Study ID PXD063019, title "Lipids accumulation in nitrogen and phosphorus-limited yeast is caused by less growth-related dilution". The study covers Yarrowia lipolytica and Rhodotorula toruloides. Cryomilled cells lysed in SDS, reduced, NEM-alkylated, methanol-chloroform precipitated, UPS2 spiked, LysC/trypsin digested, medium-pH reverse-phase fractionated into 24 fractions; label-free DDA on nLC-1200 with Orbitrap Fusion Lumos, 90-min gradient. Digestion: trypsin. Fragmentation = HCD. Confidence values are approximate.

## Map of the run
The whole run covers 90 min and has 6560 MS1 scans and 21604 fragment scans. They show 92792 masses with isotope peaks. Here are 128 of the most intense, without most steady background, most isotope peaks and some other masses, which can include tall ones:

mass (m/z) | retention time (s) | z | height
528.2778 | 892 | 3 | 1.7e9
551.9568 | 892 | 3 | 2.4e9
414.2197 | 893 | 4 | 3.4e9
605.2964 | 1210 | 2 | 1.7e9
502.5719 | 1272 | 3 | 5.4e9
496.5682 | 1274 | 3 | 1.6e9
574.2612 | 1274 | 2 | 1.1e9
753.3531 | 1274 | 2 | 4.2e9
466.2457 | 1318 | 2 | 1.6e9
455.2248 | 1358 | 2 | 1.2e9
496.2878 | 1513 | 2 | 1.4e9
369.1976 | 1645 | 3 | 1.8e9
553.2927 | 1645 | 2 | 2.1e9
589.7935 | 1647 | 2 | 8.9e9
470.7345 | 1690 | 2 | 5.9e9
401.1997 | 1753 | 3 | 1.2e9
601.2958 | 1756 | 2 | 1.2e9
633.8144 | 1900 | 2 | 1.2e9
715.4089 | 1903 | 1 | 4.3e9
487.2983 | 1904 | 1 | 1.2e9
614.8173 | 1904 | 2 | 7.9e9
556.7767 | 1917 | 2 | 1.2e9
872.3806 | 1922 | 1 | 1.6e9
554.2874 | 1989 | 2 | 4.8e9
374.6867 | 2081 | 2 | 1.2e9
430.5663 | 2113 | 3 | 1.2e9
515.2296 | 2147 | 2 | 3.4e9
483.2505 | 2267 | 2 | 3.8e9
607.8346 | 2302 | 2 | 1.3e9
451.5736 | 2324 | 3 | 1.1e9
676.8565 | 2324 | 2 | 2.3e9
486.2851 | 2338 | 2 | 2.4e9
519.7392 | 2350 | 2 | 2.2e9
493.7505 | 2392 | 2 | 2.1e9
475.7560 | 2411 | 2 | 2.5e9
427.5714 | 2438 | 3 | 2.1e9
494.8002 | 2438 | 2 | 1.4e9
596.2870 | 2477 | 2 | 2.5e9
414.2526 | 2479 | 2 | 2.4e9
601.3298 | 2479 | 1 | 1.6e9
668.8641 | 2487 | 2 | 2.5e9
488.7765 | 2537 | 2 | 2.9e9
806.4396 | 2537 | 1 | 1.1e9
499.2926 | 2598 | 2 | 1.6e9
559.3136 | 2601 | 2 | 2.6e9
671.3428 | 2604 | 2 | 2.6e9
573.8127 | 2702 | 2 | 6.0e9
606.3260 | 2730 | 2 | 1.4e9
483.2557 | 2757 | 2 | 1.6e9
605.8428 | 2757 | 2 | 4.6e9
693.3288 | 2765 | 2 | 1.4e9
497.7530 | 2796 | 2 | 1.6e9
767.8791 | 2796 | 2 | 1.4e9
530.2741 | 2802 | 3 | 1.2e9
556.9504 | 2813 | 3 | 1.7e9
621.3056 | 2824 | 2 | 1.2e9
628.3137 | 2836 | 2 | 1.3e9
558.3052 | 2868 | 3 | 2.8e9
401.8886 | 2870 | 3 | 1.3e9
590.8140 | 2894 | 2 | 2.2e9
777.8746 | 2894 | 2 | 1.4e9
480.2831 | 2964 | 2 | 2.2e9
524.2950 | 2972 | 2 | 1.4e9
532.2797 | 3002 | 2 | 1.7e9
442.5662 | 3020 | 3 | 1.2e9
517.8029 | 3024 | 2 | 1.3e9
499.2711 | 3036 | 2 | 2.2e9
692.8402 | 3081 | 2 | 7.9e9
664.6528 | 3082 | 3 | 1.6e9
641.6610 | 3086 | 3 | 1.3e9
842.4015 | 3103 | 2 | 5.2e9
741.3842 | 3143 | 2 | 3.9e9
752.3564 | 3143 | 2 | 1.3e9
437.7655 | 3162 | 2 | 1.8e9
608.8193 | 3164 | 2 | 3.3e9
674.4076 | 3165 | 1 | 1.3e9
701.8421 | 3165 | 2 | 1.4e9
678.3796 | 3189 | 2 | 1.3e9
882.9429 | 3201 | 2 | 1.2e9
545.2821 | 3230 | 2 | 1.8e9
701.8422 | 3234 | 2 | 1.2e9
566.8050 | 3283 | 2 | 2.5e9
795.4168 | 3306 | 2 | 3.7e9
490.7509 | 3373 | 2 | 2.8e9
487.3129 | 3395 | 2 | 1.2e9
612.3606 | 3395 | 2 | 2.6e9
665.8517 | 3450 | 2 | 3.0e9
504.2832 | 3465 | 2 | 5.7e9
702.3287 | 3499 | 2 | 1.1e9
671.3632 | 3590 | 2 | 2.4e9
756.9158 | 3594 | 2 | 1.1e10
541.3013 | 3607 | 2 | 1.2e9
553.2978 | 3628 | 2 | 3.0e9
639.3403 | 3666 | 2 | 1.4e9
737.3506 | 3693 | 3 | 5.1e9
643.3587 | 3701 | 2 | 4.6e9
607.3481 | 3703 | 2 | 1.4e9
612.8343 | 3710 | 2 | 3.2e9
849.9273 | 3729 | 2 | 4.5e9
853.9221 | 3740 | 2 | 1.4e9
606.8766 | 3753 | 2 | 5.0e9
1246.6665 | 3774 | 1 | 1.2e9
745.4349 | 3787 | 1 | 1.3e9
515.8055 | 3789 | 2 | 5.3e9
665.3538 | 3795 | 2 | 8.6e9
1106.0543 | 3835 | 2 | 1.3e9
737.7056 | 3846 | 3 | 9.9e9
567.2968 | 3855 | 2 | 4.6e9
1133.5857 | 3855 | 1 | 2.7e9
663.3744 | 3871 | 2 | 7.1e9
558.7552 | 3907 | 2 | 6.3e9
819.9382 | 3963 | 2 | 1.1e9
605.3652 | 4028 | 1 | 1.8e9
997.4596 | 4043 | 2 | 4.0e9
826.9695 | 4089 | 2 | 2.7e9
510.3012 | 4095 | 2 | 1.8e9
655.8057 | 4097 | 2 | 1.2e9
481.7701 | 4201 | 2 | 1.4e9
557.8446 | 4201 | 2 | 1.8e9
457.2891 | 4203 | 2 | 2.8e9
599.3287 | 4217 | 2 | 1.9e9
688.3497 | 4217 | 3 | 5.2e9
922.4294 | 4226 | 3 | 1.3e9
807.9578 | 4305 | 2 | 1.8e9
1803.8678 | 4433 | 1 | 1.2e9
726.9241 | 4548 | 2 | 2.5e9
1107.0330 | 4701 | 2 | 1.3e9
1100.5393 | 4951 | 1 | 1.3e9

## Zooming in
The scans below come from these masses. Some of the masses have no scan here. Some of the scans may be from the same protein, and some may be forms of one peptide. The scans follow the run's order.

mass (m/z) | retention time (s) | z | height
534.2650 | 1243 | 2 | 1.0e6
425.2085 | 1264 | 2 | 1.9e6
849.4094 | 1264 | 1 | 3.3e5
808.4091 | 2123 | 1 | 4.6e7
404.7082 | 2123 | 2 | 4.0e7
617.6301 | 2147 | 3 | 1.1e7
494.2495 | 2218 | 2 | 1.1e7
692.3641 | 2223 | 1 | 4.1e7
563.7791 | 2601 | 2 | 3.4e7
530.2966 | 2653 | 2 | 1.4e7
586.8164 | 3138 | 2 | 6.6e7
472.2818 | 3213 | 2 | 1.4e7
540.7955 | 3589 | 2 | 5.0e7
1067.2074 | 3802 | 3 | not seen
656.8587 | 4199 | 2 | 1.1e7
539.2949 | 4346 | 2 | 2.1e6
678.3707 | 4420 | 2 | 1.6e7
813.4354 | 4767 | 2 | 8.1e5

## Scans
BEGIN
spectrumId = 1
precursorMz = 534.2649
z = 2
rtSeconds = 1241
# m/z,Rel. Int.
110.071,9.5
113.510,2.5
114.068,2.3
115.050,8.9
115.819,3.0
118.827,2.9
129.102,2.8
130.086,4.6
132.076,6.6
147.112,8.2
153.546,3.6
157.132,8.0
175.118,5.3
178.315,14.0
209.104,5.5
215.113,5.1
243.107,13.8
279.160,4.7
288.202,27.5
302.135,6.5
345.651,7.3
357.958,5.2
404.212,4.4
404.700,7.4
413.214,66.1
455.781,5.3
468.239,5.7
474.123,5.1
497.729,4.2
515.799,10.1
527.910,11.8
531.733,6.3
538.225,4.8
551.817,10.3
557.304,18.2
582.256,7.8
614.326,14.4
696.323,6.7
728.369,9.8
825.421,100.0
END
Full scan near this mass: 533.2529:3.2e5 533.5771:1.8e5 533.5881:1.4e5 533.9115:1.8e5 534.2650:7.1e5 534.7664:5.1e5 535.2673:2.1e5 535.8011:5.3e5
Likeliest peptide: GGQPNGPGDIR (0.98)
Source protein: Rho-GAP domain-containing protein (FGENESH: predicted gene_2.329, A0A0K3C6L9)
Identified fragments: b2 (115.05), y1 (175.12), a3 (215.11), b3 (243.11), y5^2 (279.16), y2 (288.20), y8-18^2 (404.21), y8-17^2 (404.70), y8^2 (413.21), y9-18^2 (468.24), internal-PNGPGD (538.23), y5 (557.30), y6 (614.33), y7 (728.37), y8 (825.42)

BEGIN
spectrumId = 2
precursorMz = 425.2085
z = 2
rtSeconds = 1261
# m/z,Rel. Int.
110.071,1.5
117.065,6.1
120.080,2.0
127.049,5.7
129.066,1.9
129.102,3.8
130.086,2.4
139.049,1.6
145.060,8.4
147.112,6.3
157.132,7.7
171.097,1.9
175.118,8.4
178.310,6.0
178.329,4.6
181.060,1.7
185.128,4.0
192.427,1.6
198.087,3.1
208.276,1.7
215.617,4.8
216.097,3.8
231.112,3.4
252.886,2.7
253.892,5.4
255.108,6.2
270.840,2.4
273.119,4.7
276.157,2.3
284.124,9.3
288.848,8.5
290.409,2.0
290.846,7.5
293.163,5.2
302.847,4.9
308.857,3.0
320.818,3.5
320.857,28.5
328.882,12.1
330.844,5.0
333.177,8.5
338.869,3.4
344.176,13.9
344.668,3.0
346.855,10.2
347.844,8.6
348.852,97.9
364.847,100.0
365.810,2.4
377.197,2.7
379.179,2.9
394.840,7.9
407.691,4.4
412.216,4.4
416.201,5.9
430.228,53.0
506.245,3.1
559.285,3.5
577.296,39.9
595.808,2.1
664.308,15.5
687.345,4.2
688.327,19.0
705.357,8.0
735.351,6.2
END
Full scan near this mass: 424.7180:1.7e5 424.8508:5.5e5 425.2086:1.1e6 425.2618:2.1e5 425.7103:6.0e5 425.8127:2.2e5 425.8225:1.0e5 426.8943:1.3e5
Likeliest peptide: GSQFPGEK (0.98)
Source protein: Mitochondrial import inner membrane translocase subunit TIM50 (FGENESH: predicted gene_8.261, A0A0K3CJ73)
Identified fragments: a2 (117.07), immonium F (120.08), b2-18 (127.05), y1-18 (129.10), y1-17 (130.09), b2 (145.06), y1 (147.11), y4^2 (215.62), b3-18 (255.11), b3 (273.12), y2 (276.16), internal-PGE (284.12), y3 (333.18), y6-18^2 (344.18), y6-17^2 (344.67), y4-18 (412.22), precursor-18^2 (416.20), y4 (430.23), y5-18 (559.29), y5 (577.30), y6-18 (687.35), y6-17 (688.33), y6 (705.36)

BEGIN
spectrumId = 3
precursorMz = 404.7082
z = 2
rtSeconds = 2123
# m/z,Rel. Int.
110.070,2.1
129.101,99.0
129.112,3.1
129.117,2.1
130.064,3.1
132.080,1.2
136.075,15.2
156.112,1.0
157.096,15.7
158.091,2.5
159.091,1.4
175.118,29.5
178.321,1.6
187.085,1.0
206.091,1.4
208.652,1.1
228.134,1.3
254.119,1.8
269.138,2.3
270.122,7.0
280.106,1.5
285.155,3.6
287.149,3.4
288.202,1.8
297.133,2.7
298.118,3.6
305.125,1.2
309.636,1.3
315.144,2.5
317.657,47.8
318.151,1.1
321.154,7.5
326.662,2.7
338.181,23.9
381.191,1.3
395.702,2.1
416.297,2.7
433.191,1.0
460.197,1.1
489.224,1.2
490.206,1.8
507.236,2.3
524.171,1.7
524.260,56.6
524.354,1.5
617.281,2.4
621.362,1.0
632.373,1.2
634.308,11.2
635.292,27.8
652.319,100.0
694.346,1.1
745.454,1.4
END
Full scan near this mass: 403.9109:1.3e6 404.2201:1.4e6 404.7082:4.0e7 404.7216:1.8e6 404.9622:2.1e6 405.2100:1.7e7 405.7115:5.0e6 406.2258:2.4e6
Likeliest peptide: VGAGWYR (0.95)
Source protein: non-specific serine/threonine protein kinase (RHTO0S_11e05644g, A0A061B902)
Identified fragments: a2 (129.10), immonium R (129.11), immonium Y (136.08), b2 (157.10), y1-17 (158.09), immonium W (159.09), y1 (175.12), b3 (228.13), b4 (285.16), internal-AGW (315.14), y5-17^2 (318.15), y2-17 (321.15), y5^2 (326.66), y2 (338.18), precursor-18^2 (395.70), y3-17 (507.24), y3 (524.26), y5-17 (635.29), y5 (652.32)

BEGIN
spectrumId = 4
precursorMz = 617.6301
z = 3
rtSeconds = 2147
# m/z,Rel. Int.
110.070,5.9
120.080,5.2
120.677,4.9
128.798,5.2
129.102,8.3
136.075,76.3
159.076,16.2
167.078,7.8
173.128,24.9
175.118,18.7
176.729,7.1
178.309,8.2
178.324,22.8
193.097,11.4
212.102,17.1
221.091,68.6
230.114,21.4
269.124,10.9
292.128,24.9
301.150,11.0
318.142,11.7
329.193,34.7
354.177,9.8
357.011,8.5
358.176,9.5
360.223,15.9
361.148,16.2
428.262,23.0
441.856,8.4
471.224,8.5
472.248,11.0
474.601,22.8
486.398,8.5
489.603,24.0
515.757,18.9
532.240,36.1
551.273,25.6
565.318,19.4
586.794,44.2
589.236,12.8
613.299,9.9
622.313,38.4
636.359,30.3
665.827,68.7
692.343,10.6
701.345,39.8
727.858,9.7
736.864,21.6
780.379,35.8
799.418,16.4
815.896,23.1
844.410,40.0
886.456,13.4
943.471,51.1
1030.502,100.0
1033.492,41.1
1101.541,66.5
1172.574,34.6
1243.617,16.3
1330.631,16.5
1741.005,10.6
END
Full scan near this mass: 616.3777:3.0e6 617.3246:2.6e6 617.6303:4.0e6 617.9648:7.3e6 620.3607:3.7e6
Likeliest peptide: YGASAASAAASGSYAHVGPR (0.99)
Source protein: polynucleotide adenylyltransferase (FGENESH: predicted gene_13.153, A0A0K3CP47)
Identified fragments: immonium H (110.07), immonium Y (136.08), internal-AS (159.08), y1 (175.12), a2 (193.10), internal-ASA-18 (212.10), b2 (221.09), internal-ASA (230.11), b3 (292.13), internal-ASAA (301.15), y3 (329.19), b4-18 (361.15), y4 (428.26), y10^2 (515.76), y11^2 (551.27), y5 (565.32), y12^2 (586.79), y13-18^2 (613.30), y13^2 (622.31), y6 (636.36), y14^2 (665.83), y15-18^2 (692.34), y15^2 (701.35), y16-18^2 (727.86), y16^2 (736.86), y17^2 (780.38), y7 (799.42), y18^2 (815.90), y19^2 (844.41), y8 (886.46), y9 (943.47), y10 (1030.50), y11 (1101.54), y12 (1172.57), y13 (1243.62)

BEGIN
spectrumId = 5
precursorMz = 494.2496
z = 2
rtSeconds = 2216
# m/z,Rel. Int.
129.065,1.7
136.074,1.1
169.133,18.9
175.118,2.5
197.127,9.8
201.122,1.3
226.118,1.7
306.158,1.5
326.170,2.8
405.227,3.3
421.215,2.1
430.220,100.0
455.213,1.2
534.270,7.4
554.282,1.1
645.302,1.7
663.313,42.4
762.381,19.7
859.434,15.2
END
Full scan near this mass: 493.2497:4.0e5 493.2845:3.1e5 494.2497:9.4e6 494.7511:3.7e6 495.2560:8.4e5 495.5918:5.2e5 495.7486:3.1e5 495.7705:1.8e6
Likeliest peptide: GAPVEEVMR (0.99)
Source protein: Rho-GAP domain-containing protein (FGENESH: predicted gene_2.329, A0A0K3C6L9)
Identified fragments: b2 (129.07), internal-PV-28 (169.13), y1 (175.12), internal-PV (197.13), b3 (226.12), y2 (306.16), internal-PVE (326.17), y3 (405.23), y7-18^2 (421.22), y7^2 (430.22), internal-PVEE (455.21), y4 (534.27), internal-PVEEV (554.28), y5-18 (645.30), y5 (663.31), y6 (762.38), y7 (859.43)

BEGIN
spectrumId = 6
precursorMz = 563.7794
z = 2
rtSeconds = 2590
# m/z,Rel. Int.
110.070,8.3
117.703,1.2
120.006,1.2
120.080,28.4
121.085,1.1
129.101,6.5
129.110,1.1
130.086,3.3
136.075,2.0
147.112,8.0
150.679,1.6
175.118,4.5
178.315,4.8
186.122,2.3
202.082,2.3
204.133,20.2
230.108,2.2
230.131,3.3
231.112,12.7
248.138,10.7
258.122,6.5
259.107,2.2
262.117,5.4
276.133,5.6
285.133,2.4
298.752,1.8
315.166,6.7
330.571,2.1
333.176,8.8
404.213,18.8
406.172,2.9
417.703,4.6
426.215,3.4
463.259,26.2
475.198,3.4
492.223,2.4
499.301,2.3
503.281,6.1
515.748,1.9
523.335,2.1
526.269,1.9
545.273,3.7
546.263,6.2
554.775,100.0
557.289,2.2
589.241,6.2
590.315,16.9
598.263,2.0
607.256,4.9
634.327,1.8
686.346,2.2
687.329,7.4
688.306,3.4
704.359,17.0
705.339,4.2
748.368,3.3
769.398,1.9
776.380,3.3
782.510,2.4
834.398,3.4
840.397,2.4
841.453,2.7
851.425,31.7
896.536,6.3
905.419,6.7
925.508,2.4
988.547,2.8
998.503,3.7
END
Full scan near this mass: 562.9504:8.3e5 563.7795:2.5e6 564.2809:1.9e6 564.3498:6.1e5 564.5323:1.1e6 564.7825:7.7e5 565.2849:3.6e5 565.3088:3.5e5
Likeliest peptide: QFFNSVAEGK (0.99)
Source protein: 26S proteasome subunit RPN7-domain containing protein (FGENESH: predicted gene_17.28, A0A0K3CNX9)
Identified fragments: immonium F (120.08), y1-18 (129.10), y1-17 (130.09), y1 (147.11), y2-18 (186.12), internal-NS (202.08), y2 (204.13), a2 (248.14), b2-18 (258.12), b2-17 (259.11), internal-FN (262.12), b2 (276.13), y3-18 (315.17), y3 (333.18), y4 (404.21), b3-17 (406.17), y8-17^2 (417.70), y8^2 (426.22), y5 (503.28), precursor-18^2 (554.78), y6 (590.32), b5-17 (607.26), y7-18 (686.35), y7-17 (687.33), y7 (704.36), b6-18 (705.34), b7-18 (776.38), y8-17 (834.40), y8 (851.43), b8-18 (905.42), y9 (998.50)

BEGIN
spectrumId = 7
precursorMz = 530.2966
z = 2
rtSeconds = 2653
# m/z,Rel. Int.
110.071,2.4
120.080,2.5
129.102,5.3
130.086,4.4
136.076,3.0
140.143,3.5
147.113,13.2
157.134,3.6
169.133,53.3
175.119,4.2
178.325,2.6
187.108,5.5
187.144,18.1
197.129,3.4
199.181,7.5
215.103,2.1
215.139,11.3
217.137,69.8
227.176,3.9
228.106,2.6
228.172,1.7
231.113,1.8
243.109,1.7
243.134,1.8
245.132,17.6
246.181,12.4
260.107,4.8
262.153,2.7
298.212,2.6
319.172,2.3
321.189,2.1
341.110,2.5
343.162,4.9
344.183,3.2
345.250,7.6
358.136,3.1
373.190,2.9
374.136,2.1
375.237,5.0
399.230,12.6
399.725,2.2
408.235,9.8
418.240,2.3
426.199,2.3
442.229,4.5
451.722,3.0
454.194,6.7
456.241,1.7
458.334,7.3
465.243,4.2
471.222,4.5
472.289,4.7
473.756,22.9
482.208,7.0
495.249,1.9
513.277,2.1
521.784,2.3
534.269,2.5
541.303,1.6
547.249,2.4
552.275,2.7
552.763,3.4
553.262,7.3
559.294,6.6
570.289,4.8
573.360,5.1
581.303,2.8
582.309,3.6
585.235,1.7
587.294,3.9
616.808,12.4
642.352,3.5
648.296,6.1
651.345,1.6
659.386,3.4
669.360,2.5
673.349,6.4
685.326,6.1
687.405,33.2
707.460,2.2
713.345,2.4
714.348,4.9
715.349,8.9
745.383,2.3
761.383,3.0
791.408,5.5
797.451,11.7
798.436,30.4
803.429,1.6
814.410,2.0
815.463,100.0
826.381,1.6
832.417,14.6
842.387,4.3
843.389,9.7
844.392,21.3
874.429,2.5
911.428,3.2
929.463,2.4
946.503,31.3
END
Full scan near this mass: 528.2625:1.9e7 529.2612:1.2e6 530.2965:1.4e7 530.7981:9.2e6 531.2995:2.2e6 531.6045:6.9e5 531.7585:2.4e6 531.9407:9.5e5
Likeliest peptide: LMQNDLVVK (0.99)
Source protein: 26S proteasome subunit RPN7-domain containing protein (FGENESH: predicted gene_17.28, A0A0K3CNX9)
Identified fragments: y1-18 (129.10), y1-17 (130.09), y1 (147.11), a2 (217.14), y2-18 (228.17), internal-QN (243.11), b2 (245.13), y2 (246.18), internal-MQ (260.11), internal-NDL (343.16), y3 (345.25), internal-QND (358.14), b3 (373.19), y7-18^2 (399.23), y7-17^2 (399.73), y7^2 (408.24), internal-NDLV (442.23), y4 (458.33), y8-17^2 (465.24), internal-QNDL (471.22), y8^2 (473.76), precursor-17^2 (521.78), y5 (573.36), b5-17 (585.24), y6 (687.41), b6 (715.35), y7-18 (797.45), y7-17 (798.44), b7 (814.41), y7 (815.46), y8 (946.50)

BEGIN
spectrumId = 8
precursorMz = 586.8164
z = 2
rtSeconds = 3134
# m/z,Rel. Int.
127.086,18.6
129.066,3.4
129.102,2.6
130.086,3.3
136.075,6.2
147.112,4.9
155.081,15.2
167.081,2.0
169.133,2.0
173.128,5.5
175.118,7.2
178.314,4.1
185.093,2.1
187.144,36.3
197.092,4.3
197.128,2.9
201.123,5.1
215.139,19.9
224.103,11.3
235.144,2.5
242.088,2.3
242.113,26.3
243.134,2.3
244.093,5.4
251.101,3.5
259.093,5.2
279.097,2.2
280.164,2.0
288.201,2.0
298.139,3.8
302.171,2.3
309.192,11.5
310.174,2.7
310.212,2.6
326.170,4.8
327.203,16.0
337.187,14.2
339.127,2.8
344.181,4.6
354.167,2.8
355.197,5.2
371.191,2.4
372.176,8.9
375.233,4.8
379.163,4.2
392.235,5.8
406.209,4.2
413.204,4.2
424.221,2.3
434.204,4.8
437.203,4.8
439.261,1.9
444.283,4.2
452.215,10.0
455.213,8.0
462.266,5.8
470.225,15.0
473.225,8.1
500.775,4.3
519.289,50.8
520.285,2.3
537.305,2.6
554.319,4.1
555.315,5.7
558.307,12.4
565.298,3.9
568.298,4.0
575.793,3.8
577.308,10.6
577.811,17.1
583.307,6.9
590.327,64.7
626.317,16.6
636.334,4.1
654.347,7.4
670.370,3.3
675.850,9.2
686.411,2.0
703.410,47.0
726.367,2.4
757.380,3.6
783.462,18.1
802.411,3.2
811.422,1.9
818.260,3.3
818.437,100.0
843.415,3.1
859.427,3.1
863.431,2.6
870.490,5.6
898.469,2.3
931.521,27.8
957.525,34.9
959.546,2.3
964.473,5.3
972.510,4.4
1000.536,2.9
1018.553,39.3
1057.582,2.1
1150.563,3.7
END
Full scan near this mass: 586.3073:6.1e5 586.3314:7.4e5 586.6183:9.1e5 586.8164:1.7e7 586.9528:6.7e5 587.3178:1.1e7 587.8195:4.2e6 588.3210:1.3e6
Likeliest peptide: GPSLDLAGSSIR (0.99)
Source protein: BY PROTMAP: gi|342318924|gb|EGU10880.1| Proteophosphoglycan ppg4 [Rhodotorula glutinis ATCC 204091] (FGENESH: predicted gene_15.235, A0A0K3CQ17)
Identified fragments: a2 (127.09), internal-AG (129.07), b2 (155.08), internal-PS-18 (167.08), internal-SL-28 (173.13), y1 (175.12), internal-PS (185.09), internal-SL (201.12), b3-18 (224.10), b3 (242.11), y2 (288.20), a4 (327.20), b4-18 (337.19), b4 (355.20), y3 (375.23), internal-PSLD (413.20), b5-18 (452.22), y4 (462.27), b5 (470.23), y10-18^2 (500.78), y5 (519.29), a6 (555.32), y11^2 (558.31), b6-18 (565.30), precursor-18^2 (577.81), b6 (583.31), y6 (590.33), b7-18 (636.33), b7 (654.35), y7 (703.41), y8 (818.44), y9 (931.52), y10-18 (1000.54), y10 (1018.55)

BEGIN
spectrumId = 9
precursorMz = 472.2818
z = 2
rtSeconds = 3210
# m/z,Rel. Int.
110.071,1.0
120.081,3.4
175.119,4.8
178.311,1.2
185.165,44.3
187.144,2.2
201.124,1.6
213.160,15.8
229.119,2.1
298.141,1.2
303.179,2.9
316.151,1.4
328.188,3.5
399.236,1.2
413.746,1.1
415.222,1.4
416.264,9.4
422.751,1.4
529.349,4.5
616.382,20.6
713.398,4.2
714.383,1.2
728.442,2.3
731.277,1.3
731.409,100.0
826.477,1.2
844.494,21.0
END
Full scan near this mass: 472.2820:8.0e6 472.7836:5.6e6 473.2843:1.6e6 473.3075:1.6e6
Likeliest peptide: VLDSLLQR (0.99)
Source protein: Conserved oligomeric Golgi complex subunit 8 (FGENESH: predicted gene_17.102, A0A0K3CQW9)
Identified fragments: y1 (175.12), a2 (185.17), internal-SL (201.12), b2 (213.16), internal-LD (229.12), internal-LDS-18 (298.14), y2 (303.18), internal-LDS (316.15), b3 (328.19), y3-17 (399.24), y7-18^2 (413.75), b4 (415.22), y3 (416.26), y7^2 (422.75), y4 (529.35), y5 (616.38), y6-18 (713.40), y6-17 (714.38), y6 (731.41), y7-18 (826.48), y7 (844.49)

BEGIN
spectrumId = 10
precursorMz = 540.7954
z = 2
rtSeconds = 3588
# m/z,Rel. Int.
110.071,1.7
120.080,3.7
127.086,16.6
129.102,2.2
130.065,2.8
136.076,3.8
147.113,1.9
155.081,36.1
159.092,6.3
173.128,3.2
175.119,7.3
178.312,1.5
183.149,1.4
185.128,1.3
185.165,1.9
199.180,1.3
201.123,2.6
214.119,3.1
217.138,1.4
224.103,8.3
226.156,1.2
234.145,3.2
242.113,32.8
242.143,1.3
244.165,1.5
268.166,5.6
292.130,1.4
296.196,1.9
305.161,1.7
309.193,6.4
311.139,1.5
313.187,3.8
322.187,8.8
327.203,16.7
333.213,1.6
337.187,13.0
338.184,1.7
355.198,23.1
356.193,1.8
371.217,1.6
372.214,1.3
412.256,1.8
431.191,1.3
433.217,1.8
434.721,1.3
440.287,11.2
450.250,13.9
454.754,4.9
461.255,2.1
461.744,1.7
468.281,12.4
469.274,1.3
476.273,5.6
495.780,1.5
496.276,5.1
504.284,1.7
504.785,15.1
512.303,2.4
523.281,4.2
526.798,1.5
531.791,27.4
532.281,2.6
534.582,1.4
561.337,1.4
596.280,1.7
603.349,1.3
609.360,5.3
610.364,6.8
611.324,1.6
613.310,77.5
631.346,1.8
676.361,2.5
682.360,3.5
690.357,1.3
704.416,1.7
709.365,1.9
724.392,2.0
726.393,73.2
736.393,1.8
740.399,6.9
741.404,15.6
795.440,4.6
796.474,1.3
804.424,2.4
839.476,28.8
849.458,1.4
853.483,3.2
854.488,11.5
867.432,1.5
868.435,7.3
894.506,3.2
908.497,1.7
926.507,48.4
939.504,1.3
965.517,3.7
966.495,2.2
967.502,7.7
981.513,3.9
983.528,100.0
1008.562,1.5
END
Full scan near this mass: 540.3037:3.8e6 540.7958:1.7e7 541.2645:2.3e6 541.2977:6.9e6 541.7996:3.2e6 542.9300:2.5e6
Likeliest peptide: PGSLLYQFR (0.99)
Source protein: BY PROTMAP: gi|342318924|gb|EGU10880.1| Proteophosphoglycan ppg4 [Rhodotorula glutinis ATCC 204091] (FGENESH: predicted gene_15.235, A0A0K3CQ17)
Identified fragments: immonium F (120.08), a2 (127.09), immonium Y (136.08), b2 (155.08), internal-SL-28 (173.13), y1 (175.12), internal-SL (201.12), a3 (214.12), b3-18 (224.10), b3 (242.11), internal-YQ (292.13), y2-17 (305.16), y2 (322.19), a4 (327.20), b4-18 (337.19), b4 (355.20), y3-17 (433.22), a5 (440.29), y3 (450.25), y7-18^2 (454.75), b5 (468.28), precursor-18^2 (531.79), precursor-17^2 (532.28), y4-17 (596.28), a6 (603.35), y4 (613.31), b6 (631.35), y5-17 (709.37), y5 (726.39), y6 (839.48), y7-18 (908.50), y7 (926.51), y8-18 (965.52), y8-17 (966.50), y8 (983.53)

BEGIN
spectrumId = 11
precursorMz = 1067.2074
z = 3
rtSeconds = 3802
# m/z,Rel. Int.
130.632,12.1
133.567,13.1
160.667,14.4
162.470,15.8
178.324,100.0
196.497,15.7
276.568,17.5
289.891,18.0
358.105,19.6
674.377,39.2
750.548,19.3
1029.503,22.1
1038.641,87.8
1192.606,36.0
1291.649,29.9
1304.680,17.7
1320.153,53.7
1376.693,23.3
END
Likeliest peptide: EVAFLGPTPSAAPSAPQTTAASTEEIPPHAPR as its M+1 isotope (0.60)
Source protein: polynucleotide adenylyltransferase (FGENESH: predicted gene_13.153, A0A0K3CP47), if the peptide is right
Identified fragments: y6 (674.38), y20^2 (1029.50), y24^2 (1192.61), y26^2 (1291.65), y12 (1304.68), y27^2 (1320.15), y28^2 (1376.69)

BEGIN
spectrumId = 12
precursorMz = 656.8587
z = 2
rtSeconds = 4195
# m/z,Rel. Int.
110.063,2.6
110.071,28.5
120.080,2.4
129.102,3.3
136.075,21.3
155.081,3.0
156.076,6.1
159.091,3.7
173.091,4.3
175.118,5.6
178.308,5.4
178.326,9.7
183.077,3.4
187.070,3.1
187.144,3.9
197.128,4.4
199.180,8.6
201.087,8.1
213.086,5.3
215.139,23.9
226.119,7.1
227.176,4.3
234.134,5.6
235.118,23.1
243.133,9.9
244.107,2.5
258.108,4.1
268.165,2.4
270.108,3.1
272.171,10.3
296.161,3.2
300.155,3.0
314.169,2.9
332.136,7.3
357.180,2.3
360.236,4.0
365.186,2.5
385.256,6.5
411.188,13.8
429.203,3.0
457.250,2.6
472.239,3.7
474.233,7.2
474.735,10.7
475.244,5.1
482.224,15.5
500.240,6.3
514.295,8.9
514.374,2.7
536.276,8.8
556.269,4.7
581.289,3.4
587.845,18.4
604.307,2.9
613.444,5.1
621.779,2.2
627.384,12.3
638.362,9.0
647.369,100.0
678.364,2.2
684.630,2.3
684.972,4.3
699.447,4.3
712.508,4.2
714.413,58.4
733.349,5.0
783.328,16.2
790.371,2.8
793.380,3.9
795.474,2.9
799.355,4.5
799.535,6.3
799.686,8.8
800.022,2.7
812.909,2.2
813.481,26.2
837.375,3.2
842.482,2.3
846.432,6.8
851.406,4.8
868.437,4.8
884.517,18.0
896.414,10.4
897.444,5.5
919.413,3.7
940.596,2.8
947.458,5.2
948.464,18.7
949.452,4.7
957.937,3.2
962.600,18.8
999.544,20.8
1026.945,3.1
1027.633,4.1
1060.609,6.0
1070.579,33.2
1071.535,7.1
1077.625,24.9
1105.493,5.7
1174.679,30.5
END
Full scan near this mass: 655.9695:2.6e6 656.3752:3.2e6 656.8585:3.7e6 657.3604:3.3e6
Likeliest peptide: ELADAVSLELPR (0.99)
Source protein: BY PROTMAP: gi|342318924|gb|EGU10880.1| Proteophosphoglycan ppg4 [Rhodotorula glutinis ATCC 204091] (FGENESH: predicted gene_15.235, A0A0K3CQ17)
Identified fragments: y1 (175.12), a2 (215.14), b2 (243.13), internal-ADA (258.11), y2 (272.17), b3-18 (296.16), internal-LAD (300.16), b3 (314.17), y3 (385.26), b4-18 (411.19), b4 (429.20), a5 (472.24), b5-18 (482.22), b5 (500.24), y4 (514.30), b6-18 (581.29), y5 (627.38), y6 (714.41), y7-18 (795.47), y7 (813.48), y8 (884.52), y9 (999.54), y10 (1070.58)

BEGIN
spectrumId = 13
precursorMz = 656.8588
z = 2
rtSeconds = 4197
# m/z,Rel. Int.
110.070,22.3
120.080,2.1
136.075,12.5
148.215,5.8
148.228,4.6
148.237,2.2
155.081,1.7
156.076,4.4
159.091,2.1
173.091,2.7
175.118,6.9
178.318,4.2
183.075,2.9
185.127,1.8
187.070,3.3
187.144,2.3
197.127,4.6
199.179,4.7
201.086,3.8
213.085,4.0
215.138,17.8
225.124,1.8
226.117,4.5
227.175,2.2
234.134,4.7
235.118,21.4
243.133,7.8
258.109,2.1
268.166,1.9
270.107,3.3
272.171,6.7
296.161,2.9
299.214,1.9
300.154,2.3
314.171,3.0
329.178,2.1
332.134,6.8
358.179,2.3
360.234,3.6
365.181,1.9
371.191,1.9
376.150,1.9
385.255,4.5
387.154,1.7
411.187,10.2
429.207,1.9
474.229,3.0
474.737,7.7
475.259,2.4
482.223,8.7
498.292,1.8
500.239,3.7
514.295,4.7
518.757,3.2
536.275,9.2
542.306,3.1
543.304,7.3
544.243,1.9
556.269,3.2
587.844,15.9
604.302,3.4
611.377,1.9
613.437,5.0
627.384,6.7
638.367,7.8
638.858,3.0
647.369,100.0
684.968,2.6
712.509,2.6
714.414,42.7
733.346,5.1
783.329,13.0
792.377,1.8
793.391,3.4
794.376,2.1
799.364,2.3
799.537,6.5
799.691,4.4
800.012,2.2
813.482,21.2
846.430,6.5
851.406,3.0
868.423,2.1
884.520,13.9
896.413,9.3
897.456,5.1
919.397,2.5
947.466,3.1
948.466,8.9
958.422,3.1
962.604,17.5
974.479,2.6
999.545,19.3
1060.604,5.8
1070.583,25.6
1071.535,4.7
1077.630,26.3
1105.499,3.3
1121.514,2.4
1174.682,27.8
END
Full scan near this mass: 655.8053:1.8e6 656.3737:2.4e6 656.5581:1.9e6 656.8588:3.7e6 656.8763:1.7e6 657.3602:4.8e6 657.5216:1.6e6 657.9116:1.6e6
The same precursor as scan 12 and at about the same time. Recurring here: scan 12's y3, y4, y5, y6, y7, y8, y9 and y10.
Likeliest peptide: ELADAVSLELPR (0.99)
Source protein: BY PROTMAP: gi|342318924|gb|EGU10880.1| Proteophosphoglycan ppg4 [Rhodotorula glutinis ATCC 204091] (FGENESH: predicted gene_15.235, A0A0K3CQ17)
Identified fragments: y1 (175.12), a2 (215.14), b2-18 (225.12), b2 (243.13), internal-ADA (258.11), y2 (272.17), b3-18 (296.16), internal-LAD (300.15), b3 (314.17), internal-LADA (371.19), y3 (385.26), b4-18 (411.19), b5-18 (482.22), b5 (500.24), y4 (514.30), y5 (627.38), y6 (714.41), y7 (813.48), y8 (884.52), y9 (999.55), y10 (1070.58)

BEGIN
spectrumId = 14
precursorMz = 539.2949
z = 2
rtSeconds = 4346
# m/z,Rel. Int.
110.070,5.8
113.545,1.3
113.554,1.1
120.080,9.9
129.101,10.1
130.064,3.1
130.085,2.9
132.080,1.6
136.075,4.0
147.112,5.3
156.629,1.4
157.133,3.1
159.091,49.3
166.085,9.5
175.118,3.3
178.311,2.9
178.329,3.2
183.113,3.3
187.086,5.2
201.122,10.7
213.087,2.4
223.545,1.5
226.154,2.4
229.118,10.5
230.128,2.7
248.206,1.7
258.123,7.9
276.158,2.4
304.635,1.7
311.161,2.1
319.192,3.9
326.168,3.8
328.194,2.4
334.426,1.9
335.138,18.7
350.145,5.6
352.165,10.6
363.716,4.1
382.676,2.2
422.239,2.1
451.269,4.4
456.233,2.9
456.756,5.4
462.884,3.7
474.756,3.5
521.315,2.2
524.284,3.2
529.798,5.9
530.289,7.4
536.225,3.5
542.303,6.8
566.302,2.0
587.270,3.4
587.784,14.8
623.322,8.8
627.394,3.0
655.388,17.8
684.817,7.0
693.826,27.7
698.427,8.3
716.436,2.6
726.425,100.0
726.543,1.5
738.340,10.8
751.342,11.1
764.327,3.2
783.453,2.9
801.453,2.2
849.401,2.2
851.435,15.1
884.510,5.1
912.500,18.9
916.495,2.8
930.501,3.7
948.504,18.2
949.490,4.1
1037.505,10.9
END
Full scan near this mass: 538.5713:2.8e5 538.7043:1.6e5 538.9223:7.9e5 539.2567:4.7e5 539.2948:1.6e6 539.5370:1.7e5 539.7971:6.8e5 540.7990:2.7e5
Likeliest peptide: RAVGASIAWF (0.95)
Source protein: Conserved oligomeric Golgi complex subunit 8 (FGENESH: predicted gene_17.102, A0A0K3CQW9)
Identified fragments: immonium F (120.08), immonium W (159.09), y1 (166.09), internal-SI-18 (183.11), internal-SI (201.12), internal-AW-28 (230.13), internal-AW (258.12), b7-18^2 (319.19), b7^2 (328.19), y2 (352.17), b8^2 (363.72), b9^2 (456.76), precursor-18^2 (530.29), b6 (542.30), y5 (623.32), a7 (627.39), b7 (655.39), a8 (698.43), b8 (726.43), a9 (884.51), b9 (912.50)

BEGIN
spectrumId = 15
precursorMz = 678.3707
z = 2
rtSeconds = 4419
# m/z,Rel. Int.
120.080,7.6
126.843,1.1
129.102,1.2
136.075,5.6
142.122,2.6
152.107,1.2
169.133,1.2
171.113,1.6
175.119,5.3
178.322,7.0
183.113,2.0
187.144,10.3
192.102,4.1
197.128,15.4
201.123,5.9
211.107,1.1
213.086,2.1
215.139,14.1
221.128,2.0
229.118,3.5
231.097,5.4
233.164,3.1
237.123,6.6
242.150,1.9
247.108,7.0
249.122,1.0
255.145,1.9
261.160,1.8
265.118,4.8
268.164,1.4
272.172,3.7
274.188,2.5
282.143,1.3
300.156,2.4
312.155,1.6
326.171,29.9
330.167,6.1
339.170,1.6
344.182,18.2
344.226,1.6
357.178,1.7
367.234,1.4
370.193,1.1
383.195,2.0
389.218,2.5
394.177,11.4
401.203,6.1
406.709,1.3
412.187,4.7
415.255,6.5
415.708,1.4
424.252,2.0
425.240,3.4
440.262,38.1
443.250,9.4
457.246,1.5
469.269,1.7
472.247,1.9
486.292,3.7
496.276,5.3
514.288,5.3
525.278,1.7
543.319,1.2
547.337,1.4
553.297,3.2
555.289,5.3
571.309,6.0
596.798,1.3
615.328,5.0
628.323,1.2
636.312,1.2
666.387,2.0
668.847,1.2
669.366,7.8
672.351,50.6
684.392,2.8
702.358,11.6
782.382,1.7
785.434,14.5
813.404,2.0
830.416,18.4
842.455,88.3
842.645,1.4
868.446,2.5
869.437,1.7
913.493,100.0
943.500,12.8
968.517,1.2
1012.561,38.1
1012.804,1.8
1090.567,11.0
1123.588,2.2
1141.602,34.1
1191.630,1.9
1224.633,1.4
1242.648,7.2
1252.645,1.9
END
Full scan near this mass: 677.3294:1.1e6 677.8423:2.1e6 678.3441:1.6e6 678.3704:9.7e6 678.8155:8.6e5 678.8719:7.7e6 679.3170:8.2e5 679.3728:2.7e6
Likeliest peptide: LTEVAGIGC[Nethylmaleimide]IVR (0.99)
Source protein: Actin-related protein 2/3 complex subunit 5 (FGENESH: predicted gene_13.24, A0A0K3CMY7)
Identified fragments: internal-VA (171.11), y1 (175.12), a2 (187.14), b2-18 (197.13), internal-EV-28 (201.12), internal-EV-18 (211.11), internal-TE-18 (213.09), b2 (215.14), internal-EV (229.12), internal-TE (231.10), internal-AGI (242.15), y2 (274.19), internal-EVA-18 (282.14), internal-EVA (300.16), internal-TEV-18 (312.16), b3-18 (326.17), internal-TEV (330.17), b3 (344.18), internal-EVAG (357.18), internal-TEVA (401.20), a4 (415.26), b4-18 (425.24), b4 (443.25), y8^2 (457.25), a5 (486.29), b5-18 (496.28), b5 (514.29), b6-18 (553.30), b6 (571.31), y4 (615.33), b7-18 (666.39), precursor-18^2 (669.37), y5 (672.35), b7 (684.39), y6 (785.43), y7 (842.46), y8 (913.49), y9 (1012.56), y10-18 (1123.59), y10 (1141.60), y11-18 (1224.63), y11 (1242.65)
Likely also present: YTFLQFDPAPR, 2+, precursor 677.84. Ions: b2 (265.12), y2 (272.17), b3 (412.19), y4 (440.26), y5 (555.29), y6 (702.36), y7 (830.42), y8 (943.50), y9 (1090.57)

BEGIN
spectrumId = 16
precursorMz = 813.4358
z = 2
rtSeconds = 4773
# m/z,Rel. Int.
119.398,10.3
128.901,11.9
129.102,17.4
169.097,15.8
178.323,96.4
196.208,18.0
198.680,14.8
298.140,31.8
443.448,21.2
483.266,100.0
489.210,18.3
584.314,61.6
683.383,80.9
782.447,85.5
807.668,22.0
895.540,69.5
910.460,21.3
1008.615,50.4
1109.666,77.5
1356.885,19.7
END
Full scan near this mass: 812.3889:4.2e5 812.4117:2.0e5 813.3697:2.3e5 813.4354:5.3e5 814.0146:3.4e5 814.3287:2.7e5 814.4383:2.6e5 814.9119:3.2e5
Likeliest peptide: SGEGWTLLVVTPPNR (0.99)
Source protein: non-specific serine/threonine protein kinase (RHTO0S_11e05644g, A0A061B902)
Identified fragments: y4 (483.27), y5 (584.31), y6 (683.38), y7 (782.45), y8 (895.54), y9 (1008.62), y10 (1109.67)

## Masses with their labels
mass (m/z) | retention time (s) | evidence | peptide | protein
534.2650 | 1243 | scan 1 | GGQPNGPGDIR | Rho-GAP domain-containing protein (A0A0K3C6L9)
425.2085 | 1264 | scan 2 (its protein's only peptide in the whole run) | GSQFPGEK | Mitochondrial import inner membrane translocase subunit TIM50 (A0A0K3CJ73) (rests on one peptide)
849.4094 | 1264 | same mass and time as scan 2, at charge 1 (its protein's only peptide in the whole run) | GSQFPGEK | Mitochondrial import inner membrane translocase subunit TIM50 (A0A0K3CJ73) (rests on one peptide)
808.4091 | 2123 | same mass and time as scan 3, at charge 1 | VGAGWYR | non-specific serine/threonine protein kinase (A0A061B902)
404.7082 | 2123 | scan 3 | VGAGWYR | non-specific serine/threonine protein kinase (A0A061B902)
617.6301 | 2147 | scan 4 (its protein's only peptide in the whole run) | YGASAASAAASGSYAHVGPR | polynucleotide adenylyltransferase (A0A0K3CP47) (rests on one peptide)
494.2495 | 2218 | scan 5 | GAPVEEVMR | Rho-GAP domain-containing protein (A0A0K3C6L9)
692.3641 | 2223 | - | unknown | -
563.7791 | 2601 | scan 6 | QFFNSVAEGK | 26S proteasome subunit RPN7-domain containing protein (A0A0K3CNX9)
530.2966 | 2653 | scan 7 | LMQNDLVVK | 26S proteasome subunit RPN7-domain containing protein (A0A0K3CNX9)
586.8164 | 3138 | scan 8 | GPSLDLAGSSIR | BY PROTMAP: gi|342318924|gb|EGU10880.1| Proteophosphoglycan ppg4 [Rhodotorula glutinis ATCC 204091] (A0A0K3CQ17)
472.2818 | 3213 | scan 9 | VLDSLLQR | Conserved oligomeric Golgi complex subunit 8 (A0A0K3CQW9)
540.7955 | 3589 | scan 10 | PGSLLYQFR | BY PROTMAP: gi|342318924|gb|EGU10880.1| Proteophosphoglycan ppg4 [Rhodotorula glutinis ATCC 204091] (A0A0K3CQ17)
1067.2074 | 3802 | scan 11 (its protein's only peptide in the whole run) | EVAFLGPTPSAAPSAPQTTAASTEEIPPHAPR as its M+1 isotope (uncertain) | polynucleotide adenylyltransferase (A0A0K3CP47), if the peptide is right (rests on one peptide)
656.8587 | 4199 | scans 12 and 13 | ELADAVSLELPR | BY PROTMAP: gi|342318924|gb|EGU10880.1| Proteophosphoglycan ppg4 [Rhodotorula glutinis ATCC 204091] (A0A0K3CQ17)
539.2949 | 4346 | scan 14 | RAVGASIAWF | Conserved oligomeric Golgi complex subunit 8 (A0A0K3CQW9)
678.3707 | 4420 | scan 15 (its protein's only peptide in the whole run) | LTEVAGIGC[Nethylmaleimide]IVR | Actin-related protein 2/3 complex subunit 5 (A0A0K3CMY7) (rests on one peptide)
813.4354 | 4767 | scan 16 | SGEGWTLLVVTPPNR | non-specific serine/threonine protein kinase (A0A061B902)

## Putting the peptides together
- Scans 1 and 5: 2 peptides of Rho-GAP domain-containing protein (FGENESH: predicted gene_2.329, A0A0K3C6L9). These scans cover residues 333-341 and 996-1006 of its 1026 residues.
- Scans 3 and 16: 2 peptides of non-specific serine/threonine protein kinase (RHTO0S_11e05644g, A0A061B902). These scans cover residues 325-339 and 407-413 of its 1654 residues.
- Scans 6 and 7: 2 peptides of 26S proteasome subunit RPN7-domain containing protein (FGENESH: predicted gene_17.28, A0A0K3CNX9). These scans cover residues 85-94 and 474-482 of its 508 residues.
- Scans 8, 10, 12 and 13: 3 peptides of BY PROTMAP: gi|342318924|gb|EGU10880.1| Proteophosphoglycan ppg4 [Rhodotorula glutinis ATCC 204091] (FGENESH: predicted gene_15.235, A0A0K3CQ17). These scans cover residues 35-46, 117-128 and 175-183 of its 284 residues.
- Scans 9 and 14: 2 peptides of Conserved oligomeric Golgi complex subunit 8 (FGENESH: predicted gene_17.102, A0A0K3CQW9). These scans cover residues 281-288 and 677-686 of its 871 residues.